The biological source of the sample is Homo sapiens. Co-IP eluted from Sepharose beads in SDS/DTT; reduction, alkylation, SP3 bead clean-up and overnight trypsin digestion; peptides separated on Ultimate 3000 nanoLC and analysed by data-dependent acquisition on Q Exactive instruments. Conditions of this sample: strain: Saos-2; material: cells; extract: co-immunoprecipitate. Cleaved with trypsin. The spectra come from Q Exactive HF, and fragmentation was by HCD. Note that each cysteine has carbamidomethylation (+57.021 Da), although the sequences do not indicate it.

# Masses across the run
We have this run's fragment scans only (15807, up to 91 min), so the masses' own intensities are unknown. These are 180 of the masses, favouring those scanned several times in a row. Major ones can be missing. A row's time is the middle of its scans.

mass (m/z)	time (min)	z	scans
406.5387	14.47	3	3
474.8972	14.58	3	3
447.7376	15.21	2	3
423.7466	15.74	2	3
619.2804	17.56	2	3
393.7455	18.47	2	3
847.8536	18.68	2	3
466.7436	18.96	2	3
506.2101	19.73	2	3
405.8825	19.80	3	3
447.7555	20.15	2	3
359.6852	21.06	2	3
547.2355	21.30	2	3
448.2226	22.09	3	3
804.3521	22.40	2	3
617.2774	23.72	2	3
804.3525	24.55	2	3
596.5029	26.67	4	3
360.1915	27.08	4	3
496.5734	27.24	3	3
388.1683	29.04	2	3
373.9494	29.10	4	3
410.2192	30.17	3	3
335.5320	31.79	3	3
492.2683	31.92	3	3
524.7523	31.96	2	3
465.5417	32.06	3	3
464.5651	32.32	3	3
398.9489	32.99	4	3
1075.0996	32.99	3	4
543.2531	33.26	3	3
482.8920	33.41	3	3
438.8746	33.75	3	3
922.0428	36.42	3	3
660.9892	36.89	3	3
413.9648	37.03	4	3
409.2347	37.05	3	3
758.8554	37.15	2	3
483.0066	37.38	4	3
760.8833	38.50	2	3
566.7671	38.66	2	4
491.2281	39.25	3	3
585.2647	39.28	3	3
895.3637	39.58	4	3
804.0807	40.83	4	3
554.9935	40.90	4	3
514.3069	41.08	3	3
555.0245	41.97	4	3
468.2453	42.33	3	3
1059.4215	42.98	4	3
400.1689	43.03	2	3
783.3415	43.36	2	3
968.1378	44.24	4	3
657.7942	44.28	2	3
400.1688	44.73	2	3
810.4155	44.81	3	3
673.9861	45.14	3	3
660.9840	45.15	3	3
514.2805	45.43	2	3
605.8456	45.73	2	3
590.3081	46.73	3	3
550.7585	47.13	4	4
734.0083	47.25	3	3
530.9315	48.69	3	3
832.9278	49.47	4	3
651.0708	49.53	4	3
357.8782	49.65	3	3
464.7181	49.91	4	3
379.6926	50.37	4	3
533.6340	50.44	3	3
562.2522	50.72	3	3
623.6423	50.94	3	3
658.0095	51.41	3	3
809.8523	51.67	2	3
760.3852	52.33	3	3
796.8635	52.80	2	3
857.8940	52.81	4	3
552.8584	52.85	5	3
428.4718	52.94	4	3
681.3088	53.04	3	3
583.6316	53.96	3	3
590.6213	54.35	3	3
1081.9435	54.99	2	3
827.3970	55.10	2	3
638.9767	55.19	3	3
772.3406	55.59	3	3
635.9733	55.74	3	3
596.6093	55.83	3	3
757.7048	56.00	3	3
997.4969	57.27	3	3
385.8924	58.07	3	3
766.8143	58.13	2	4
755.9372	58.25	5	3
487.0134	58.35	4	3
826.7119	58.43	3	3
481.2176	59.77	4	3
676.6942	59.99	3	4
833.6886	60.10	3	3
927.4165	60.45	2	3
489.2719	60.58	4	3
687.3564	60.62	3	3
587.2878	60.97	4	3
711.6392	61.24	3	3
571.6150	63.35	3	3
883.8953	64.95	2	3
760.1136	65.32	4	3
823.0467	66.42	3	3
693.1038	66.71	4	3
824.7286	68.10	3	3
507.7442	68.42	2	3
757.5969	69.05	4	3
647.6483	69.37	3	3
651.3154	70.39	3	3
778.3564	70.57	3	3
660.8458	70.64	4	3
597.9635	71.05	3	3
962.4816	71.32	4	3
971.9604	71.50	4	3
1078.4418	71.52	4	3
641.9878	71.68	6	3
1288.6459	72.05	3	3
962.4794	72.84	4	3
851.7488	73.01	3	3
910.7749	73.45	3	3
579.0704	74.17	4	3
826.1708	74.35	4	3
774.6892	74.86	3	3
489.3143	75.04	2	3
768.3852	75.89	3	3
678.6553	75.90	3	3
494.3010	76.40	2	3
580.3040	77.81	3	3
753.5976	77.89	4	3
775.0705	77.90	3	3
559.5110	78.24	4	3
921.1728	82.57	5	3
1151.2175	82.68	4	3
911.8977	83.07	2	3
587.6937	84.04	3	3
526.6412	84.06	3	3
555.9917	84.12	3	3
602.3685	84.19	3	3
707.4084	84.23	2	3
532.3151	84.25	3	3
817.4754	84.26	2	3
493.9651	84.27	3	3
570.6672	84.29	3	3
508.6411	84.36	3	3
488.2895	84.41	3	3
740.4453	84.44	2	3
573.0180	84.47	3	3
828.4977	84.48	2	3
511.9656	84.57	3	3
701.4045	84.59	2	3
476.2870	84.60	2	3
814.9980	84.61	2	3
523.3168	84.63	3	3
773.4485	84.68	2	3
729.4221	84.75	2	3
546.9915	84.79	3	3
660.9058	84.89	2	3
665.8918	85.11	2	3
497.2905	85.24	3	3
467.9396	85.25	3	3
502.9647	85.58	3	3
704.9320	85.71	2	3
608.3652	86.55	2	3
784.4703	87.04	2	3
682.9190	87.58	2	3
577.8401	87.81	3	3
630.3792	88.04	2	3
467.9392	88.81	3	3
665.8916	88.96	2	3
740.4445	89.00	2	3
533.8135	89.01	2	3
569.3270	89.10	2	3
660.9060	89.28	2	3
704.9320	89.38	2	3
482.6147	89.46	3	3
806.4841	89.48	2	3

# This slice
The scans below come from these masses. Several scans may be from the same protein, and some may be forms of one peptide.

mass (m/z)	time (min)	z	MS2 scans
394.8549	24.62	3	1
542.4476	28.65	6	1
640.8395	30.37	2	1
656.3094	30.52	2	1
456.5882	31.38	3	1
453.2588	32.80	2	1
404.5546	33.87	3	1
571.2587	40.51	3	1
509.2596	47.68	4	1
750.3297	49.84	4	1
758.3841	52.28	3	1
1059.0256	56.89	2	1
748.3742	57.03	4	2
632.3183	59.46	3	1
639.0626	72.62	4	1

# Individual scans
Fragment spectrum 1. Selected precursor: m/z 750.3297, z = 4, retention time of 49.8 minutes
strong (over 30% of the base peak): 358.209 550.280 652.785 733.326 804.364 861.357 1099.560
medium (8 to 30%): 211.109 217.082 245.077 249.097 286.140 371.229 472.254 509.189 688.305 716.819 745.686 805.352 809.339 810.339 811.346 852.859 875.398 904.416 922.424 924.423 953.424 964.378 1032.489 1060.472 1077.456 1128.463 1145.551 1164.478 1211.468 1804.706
Assignments:
* 358.209 = y(3) +PNK
* 472.254 = y(4) +N
* 733.326 = y(6) +CT
* 804.364 = y(7) +A
* 875.398 = y(8) +A
* 1077.456 = y(10) +SD
* 1164.478 = y(11) +S
* 652.785 = b(11)++
* 688.305 = b(12)++ +A
* 716.819 = b(13)++ +G
* 861.357 = b(16)++ +SSD
* 809.339 = b(23)+++
Top candidate: LSHEDDHILEDAGSSDISSDAACTNPNK - strong, 90%

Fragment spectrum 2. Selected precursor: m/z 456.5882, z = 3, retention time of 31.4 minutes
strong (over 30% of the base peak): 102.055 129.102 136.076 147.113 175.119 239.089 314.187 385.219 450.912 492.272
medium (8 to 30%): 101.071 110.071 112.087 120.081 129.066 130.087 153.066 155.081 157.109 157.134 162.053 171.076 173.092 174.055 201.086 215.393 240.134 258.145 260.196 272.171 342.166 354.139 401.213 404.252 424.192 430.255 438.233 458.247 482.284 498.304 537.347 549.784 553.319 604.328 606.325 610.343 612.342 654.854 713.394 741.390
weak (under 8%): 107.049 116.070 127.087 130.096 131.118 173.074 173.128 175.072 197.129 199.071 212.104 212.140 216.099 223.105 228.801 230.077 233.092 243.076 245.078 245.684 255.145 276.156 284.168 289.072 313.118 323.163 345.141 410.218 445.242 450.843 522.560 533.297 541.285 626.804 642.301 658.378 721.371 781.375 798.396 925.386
Assignments:
* 175.119 = y(1) +R
* 272.171 = y(2) +P
* 314.187 = y(6)++
* 492.272 = y(9)++ +INE
* 549.784 = y(10)++ +D
* 606.325 = y(11)++ +L
* 385.219 = b(3) +RLD
* 498.304 = b(4) +I
* 612.342 = b(5) +N
* 741.390 = b(6) +E
* 157.109 = y(1)-H2O
* 255.145 = y(2)-NH3
* 482.284 = y(4)-NH3
* 553.319 = y(5)-NH3
* 610.343 = y(6)-NH3
* 127.087 = b(2)-NH3++
* 781.375 = b(7)-NH3
* 713.394 = a(6)
* 450.912 = precursor-NH3+++
* 102.055 = E immonium
* 112.087 = R-NH3 immonium
Top candidate: RLDINEGAARPR - very strong, 99%

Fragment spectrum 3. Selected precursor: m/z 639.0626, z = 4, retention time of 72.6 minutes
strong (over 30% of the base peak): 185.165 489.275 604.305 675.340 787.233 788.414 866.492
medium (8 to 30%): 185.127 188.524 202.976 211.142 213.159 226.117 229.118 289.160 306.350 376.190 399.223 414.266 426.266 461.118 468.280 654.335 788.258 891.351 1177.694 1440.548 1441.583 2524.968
Assignments:
* 289.160 = y(2) +NR
* 376.190 = y(3) +S
* 489.275 = y(4) +I
* 604.305 = y(5) +D
* 675.340 = y(6) +A
* 788.414 = y(7) +I
* 213.159 = b(2) +VL
* 399.223 = b(4) +GE
* 866.492 = b(8)
* 654.335 = b(13)++
* 185.165 = a(2)
* 185.127 = IA internal
* 211.142 = LP internal
* 229.118 = DI internal
* 468.280 = KPEL internal
Top candidate: VLGEKPELPDGGDDDDIIADISNR - strong, 90%

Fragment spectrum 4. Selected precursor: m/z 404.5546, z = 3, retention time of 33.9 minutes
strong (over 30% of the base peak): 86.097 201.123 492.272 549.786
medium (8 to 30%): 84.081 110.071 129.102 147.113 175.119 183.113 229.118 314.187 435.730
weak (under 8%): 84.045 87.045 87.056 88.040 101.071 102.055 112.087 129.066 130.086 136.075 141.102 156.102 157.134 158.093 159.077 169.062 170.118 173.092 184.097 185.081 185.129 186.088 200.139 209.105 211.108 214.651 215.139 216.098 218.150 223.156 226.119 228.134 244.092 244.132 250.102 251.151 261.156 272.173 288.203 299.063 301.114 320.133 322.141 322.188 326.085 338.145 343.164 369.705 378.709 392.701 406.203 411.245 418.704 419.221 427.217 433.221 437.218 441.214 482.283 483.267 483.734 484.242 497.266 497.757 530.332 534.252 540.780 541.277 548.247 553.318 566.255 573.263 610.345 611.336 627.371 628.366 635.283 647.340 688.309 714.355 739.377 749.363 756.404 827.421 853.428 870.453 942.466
Against scan 2, the neutral mass is about 156.10 Da lighter. The peaks in common include that scan's y(1), y(2), y(6)++, y(9)++ and y(10)++. Shifted by that mass: that scan's b(3) to 229.118 (b(2) here).
Assignments:
* 175.119 = y(1) +R
* 272.173 = y(2) +P
* 627.371 = y(6)
* 314.187 = y(6)++
* 756.404 = y(7) +E
* 378.709 = y(7)++
* 870.453 = y(8) +N
* 435.730 = y(8)++
* 492.272 = y(9)++ +I
* 549.786 = y(10)++ +D
* 229.118 = b(2) +LD
* 158.093 = y(1)-NH3
* 411.245 = y(3)-NH3
* 482.283 = y(4)-NH3
* 553.318 = y(5)-NH3
* 610.345 = y(6)-NH3
* 739.377 = y(7)-NH3
* 369.705 = y(7)-H2O++
* 853.428 = y(8)-NH3
* 427.217 = y(8)-NH3++
* 483.267 = y(9)-H2O++
* 540.780 = y(10)-H2O++
* 541.277 = y(10)-NH3++
* 211.108 = b(2)-H2O
* 201.123 = a(2)
* 101.071 = GA-CO internal
* 129.066 = GA internal
* 200.139 = IN-CO internal
* 216.098 = NE-CO internal
* 228.134 = IN internal
* 244.092 = NE internal
* 301.114 = NEG internal
* 84.045 = E-H2O immonium
* 86.097 = L/I immonium
* 87.056 = N immonium
* 88.040 = D immonium
* 102.055 = E immonium
* 112.087 = R-NH3 immonium
Top candidate: LDINEGAARPR - very strong, 99%

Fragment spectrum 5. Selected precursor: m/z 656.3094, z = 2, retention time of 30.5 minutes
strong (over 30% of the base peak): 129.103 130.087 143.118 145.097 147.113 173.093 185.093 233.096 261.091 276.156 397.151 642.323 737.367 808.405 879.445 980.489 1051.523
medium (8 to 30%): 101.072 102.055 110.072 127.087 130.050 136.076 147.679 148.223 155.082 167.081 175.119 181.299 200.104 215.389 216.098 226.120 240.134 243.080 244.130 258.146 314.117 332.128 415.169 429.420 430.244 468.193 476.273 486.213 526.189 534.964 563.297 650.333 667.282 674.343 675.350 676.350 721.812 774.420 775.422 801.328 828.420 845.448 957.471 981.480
Assignments:
* 147.113 = y(1) +K
* 276.156 = y(2) +E
* 476.273 = y(4) +SL
* 563.297 = y(5) +S
* 650.333 = y(6) +S
* 737.367 = y(7) +S
* 808.405 = y(8) +A
* 879.445 = y(9) +A
* 980.489 = y(10) +T
* 1051.523 = y(11) +A
* 261.091 = b(2) +EM
* 332.128 = b(3) +A
* 129.103 = y(1)-H2O
* 130.087 = y(1)-NH3
* 258.146 = y(2)-H2O
* 243.080 = b(2)-H2O
* 314.117 = b(3)-H2O
* 415.169 = b(4)-H2O
* 102.055 = a(1)
* 233.096 = a(2)
* 145.097 = AT-CO internal
* 155.082 = AT-H2O internal
* 173.093 = AT internal
* 226.120 = ATA-H2O internal
* 244.130 = ATA internal
Top candidate: EMATAASSSSLEK - very strong, 99%

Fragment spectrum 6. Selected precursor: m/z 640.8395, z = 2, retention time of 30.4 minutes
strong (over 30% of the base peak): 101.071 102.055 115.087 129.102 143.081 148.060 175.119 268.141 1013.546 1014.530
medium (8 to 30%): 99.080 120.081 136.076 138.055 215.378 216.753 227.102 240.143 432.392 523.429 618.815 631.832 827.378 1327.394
Assignments: nothing assigned
Top candidate: no peptide assigned

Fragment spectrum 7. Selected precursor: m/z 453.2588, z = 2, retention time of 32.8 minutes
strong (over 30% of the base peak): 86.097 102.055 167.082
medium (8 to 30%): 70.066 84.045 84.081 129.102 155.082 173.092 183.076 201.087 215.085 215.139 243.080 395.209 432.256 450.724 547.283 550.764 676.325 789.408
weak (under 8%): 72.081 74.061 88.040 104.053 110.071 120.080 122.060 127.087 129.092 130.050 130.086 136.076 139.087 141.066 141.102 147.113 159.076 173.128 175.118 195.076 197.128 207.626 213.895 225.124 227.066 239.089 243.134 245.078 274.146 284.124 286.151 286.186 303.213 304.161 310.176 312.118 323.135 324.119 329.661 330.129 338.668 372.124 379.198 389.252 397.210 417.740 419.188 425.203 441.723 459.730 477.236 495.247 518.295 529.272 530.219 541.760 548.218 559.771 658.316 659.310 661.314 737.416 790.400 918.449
Assignments: nothing assigned
Top candidate: no peptide assigned

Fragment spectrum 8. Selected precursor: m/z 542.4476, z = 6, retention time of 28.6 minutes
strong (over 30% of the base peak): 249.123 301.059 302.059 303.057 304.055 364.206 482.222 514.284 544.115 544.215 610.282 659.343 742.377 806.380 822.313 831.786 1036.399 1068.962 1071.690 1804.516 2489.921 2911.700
Assignments: nothing assigned
Top candidate: no peptide assigned

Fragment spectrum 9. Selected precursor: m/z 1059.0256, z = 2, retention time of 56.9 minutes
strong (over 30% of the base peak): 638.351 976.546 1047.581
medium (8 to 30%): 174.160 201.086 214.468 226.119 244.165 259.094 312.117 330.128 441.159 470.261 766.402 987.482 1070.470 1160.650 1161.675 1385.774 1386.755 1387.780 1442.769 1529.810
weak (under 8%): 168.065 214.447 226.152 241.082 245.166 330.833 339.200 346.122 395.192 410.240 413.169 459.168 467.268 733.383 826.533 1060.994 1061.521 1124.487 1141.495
Assignments:
* 244.165 = y(2) +PK
* 470.261 = y(4) +PE
* 638.351 = y(6) +PA
* 766.402 = y(8) +GA
* 976.546 = y(10) +PL
* 1047.581 = y(11) +A
* 1160.650 = y(12) +L
* 1385.774 = y(14) +PQ
* 1529.810 = y(16) +SG
* 259.094 = b(2) +EE
* 330.128 = b(3) +A
* 459.168 = b(4) +E
* 1070.470 = b(10)
* 1141.495 = b(11) +A
* 226.152 = y(2)-H2O
* 241.082 = b(2)-H2O
* 312.117 = b(3)-H2O
* 441.159 = b(4)-H2O
* 1124.487 = b(11)-NH3
* 201.086 = EA internal
* 226.119 = PQ internal
* 339.200 = PQL internal
* 346.122 = EES internal
* 395.192 = PAPE internal
* 410.240 = PQLA internal
Top candidate: EEAEESGPQLAPLGAPAPEPK - very strong, 99%

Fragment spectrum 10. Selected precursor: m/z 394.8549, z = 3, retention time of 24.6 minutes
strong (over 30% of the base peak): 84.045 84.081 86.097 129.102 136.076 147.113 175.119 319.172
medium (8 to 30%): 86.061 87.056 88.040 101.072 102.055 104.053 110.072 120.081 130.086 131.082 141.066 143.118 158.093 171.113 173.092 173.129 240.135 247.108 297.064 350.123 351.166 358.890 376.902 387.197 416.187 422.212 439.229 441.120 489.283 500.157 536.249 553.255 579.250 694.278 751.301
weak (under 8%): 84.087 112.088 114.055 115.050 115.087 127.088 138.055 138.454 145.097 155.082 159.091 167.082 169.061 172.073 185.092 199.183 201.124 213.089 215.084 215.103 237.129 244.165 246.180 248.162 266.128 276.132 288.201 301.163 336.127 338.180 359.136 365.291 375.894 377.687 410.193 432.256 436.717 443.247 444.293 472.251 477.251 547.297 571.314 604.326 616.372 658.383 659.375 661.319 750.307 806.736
Assignments:
* 175.119 = y(1) +R
* 319.172 = y(3) +GS
* 432.256 = y(4) +I
* 489.283 = y(5) +G
* 301.163 = b(3) +GRS
* 416.187 = b(4) +D
* 579.250 = b(5) +Y
* 694.278 = b(6) +D
* 751.301 = b(7) +G
* 158.093 = y(1)-NH3
* 472.251 = y(5)-NH3
* 86.097 = L/I immonium
* 88.040 = D immonium
* 112.088 = R-NH3 immonium
* 136.076 = Y immonium
Top candidate: GRSDYDGIGSR - very strong, 99%

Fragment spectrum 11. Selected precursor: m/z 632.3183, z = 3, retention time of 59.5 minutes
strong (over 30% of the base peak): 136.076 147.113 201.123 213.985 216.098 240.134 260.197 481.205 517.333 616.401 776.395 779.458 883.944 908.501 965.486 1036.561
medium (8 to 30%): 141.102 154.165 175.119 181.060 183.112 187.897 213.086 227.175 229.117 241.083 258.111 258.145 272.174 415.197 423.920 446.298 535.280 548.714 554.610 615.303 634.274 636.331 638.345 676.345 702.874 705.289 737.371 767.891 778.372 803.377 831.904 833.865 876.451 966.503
Assignments:
* 147.113 = y(1) +K
* 260.197 = y(2) +L
* 446.298 = y(4) +SV
* 517.333 = y(5) +A
* 616.401 = y(6) +V
* 779.458 = y(7) +Y
* 908.501 = y(8) +E
* 1036.561 = y(10) +GA
* 776.395 = y(14)++
* 883.944 = y(16)++ +SQ
* 216.098 = b(3) +GAS
* 638.345 = y(12)-H2O++
* 702.874 = y(13)-H2O++
* 767.891 = y(14)-NH3++
* 831.904 = y(15)-NH3++
* 240.134 = EK-H2O internal
* 258.145 = EK internal
* 136.076 = Y immonium
Top candidate: GASQEEEKGAEYVASVLK - very strong, 99%

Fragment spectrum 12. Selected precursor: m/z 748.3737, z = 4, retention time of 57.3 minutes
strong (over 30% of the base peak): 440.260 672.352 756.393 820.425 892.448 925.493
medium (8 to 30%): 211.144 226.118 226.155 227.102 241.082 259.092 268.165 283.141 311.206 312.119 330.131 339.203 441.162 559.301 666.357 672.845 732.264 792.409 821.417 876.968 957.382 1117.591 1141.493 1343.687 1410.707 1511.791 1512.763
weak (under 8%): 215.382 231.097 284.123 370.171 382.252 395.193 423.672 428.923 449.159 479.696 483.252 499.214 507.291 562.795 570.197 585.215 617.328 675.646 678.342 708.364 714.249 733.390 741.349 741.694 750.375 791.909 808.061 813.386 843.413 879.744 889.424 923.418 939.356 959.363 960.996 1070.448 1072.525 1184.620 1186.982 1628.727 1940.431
Against scan 9, the neutral mass is about 873.43 Da heavier. The peaks in common include that scan's b(2), b(3), b(10) and b(11). Moved by the same mass: that scan's y(2) to 1117.591 (y(10) here), y(4) to 1343.687 (y(12) here), y(6) to 1511.791 (y(14) here).
Assignments:
* 440.260 = y(4)
* 666.357 = y(6) +PE
* 892.448 = y(8) +PE
* 1117.591 = y(10) +PK
* 559.301 = y(10)++
* 1343.687 = y(12) +PE
* 672.352 = y(12)++
* 1511.791 = y(14) +PA
* 756.393 = y(14)++
* 791.909 = y(15)++ +A
* 820.425 = y(16)++ +G
* 876.968 = y(17)++ +L
* 925.493 = y(18)++ +P
* 617.328 = y(18)+++
* 960.996 = y(19)++ +A
* 259.092 = b(2) +EE
* 330.131 = b(3) +A
* 732.264 = b(7)
* 957.382 = b(9) +PQ
* 1070.448 = b(10) +L
* 1141.493 = b(11) +A
* 241.082 = b(2)-H2O
* 312.119 = b(3)-H2O
* 441.162 = b(4)-H2O
* 570.197 = b(5)-H2O
* 714.249 = b(7)-H2O
* 939.356 = b(9)-H2O
* 231.097 = a(2)
* 211.144 = PL internal
* 226.118 = PQ internal
* 226.155 = PK internal
* 227.102 = PE internal
* 268.165 = PLG internal
* 283.141 = GPQ internal
* 339.203 = PQL internal
* 370.171 = SGPQ internal
* 395.193 = PAPE internal
* 507.291 = PQLAP internal
* 678.342 = PEPKPE internal
* 792.409 = y(15)++ M+1
Top candidate: EEAEESGPQLAPLGAPAPEPKPEPEPPAR - very strong, 99%

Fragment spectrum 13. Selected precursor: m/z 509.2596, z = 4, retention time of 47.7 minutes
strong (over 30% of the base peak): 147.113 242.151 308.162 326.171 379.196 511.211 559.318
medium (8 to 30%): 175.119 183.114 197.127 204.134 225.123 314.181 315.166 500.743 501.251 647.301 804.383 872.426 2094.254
Assignments:
* 147.113 = y(1) +K
* 204.134 = y(2) +G
* 559.318 = y(5) +NLQ
* 242.151 = b(2) +LQ
* 314.181 = y(3)-H2O
* 315.166 = y(3)-NH3
* 225.123 = b(2)-NH3
Top candidate: LQIASDENYKDPTNLQGK - weak, 60% or anything else - weak, 40%

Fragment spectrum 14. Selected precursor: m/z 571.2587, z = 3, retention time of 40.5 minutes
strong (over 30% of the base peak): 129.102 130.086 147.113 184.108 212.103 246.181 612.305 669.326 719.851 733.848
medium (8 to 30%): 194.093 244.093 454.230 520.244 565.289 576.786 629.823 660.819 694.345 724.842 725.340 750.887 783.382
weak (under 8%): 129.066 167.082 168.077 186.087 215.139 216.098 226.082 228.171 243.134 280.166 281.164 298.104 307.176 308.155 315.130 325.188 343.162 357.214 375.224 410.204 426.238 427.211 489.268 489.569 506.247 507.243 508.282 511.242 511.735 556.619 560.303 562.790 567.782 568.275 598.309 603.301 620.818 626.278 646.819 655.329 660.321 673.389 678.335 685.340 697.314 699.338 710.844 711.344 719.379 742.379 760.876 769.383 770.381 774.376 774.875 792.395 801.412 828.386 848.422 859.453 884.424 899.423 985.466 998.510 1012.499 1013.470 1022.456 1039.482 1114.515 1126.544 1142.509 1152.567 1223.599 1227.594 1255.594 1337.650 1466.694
Assignments: nothing assigned
Top candidate: none found

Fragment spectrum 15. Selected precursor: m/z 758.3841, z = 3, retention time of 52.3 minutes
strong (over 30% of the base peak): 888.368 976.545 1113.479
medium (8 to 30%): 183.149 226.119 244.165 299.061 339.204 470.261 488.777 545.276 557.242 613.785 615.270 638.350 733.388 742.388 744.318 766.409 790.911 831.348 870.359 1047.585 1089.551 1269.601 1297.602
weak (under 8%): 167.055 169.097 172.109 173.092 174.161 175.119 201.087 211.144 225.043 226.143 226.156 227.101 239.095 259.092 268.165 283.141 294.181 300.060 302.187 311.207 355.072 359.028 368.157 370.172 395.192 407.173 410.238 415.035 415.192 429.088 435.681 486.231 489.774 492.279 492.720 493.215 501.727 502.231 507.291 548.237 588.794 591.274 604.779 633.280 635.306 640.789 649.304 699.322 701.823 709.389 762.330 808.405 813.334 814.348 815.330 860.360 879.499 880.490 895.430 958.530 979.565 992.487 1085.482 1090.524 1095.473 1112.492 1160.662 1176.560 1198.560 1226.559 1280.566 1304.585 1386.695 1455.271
Against scan 9, this peptide measures about 156.09 Da heavier. The peaks in common include that scan's y(2), y(4), y(6), y(8), y(10), y(11) and y(12). Shifted by that mass: that scan's b(2) to 415.192 (b(3) here), b(3) to 486.231 (b(4) here), b(4) to 615.270 (b(5) here), b(10) to 1226.559 (b(11) here), b(11) to 1297.602 (b(12) here).
Assignments:
* 244.165 = y(2) +PK
* 470.261 = y(4) +PE
* 638.350 = y(6) +PA
* 709.389 = y(7) +A
* 766.409 = y(8) +G
* 879.499 = y(9) +L
* 976.545 = y(10) +P
* 488.777 = y(10)++
* 1047.585 = y(11) +A
* 1160.662 = y(12) +L
* 415.192 = b(3) +REE
* 486.231 = b(4) +A
* 615.270 = b(5) +E
* 744.318 = b(6) +E
* 831.348 = b(7) +S
* 888.368 = b(8) +G
* 493.215 = b(9)++ +P
* 1113.479 = b(10) +Q
* 557.242 = b(10)++
* 1226.559 = b(11) +L
* 613.785 = b(11)++
* 1297.602 = b(12) +A
* 649.304 = b(12)++
* 226.156 = y(2)-H2O
* 958.530 = y(10)-H2O
* 813.334 = b(7)-H2O
* 407.173 = b(7)-H2O++
* 870.359 = b(8)-H2O
* 435.681 = b(8)-H2O++
* 1095.473 = b(10)-H2O
* 548.237 = b(10)-H2O++
* 604.779 = b(11)-H2O++
* 1280.566 = b(12)-NH3
* 640.789 = b(12)-NH3++
* 1085.482 = a(10)
* 1269.601 = a(12)
* 169.097 = AP internal
* 173.092 = EA-CO internal
* 183.149 = PL-CO internal
* 201.087 = EA internal
* 211.144 = PL internal
* 226.119 = PQ internal
* 227.101 = PE internal
* 259.092 = EE internal
* 268.165 = PLG internal
* 283.141 = GPQ internal
* 339.204 = PQL internal
* 370.172 = SGPQ internal
* 395.192 = PAPE internal
* 410.238 = PQLA internal
* 507.291 = PQLAP internal
Top candidate: REEAEESGPQLAPLGAPAPEPK - very strong, 99%

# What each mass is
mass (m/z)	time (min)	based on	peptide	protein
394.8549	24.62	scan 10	GRSDYDGIGSR	DDX3X
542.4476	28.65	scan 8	no label	-
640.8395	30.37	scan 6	no label	-
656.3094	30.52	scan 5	EMATAASSSSLEK	ACTG1 (or a close relative)
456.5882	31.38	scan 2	RLDINEGAARPR	EFHD1
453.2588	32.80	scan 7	no label	-
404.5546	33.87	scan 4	LDINEGAARPR	EFHD1
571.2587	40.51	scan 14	no label	-
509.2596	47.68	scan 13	LQIASDENYKDPTNLQGK (uncertain)	SPTAN1, if the peptide is right
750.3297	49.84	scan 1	LSHEDDHILEDAGSSDISSDAACTNPNK	PHF3
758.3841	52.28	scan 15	REEAEESGPQLAPLGAPAPEPK	EFHD1
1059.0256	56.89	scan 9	EEAEESGPQLAPLGAPAPEPK	EFHD1
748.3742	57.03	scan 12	EEAEESGPQLAPLGAPAPEPKPEPEPPAR	EFHD1
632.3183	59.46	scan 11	GASQEEEKGAEYVASVLK	SCIN
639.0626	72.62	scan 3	VLGEKPELPDGGDDDDIIADISNR	SCIN

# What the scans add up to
- Scans 2, 4, 9, 12 and 15: 5 peptides of EF-hand domain-containing protein D1 (EFHD1, Q9BUP0). These scans cover residues 16-45 and 62-73 of its 239 residues.
- Scans 3 and 11: 2 peptides of Scinderin (SCIN, Q9Y6U3). These scans cover residues 223-246 and 557-574 of its 715 residues.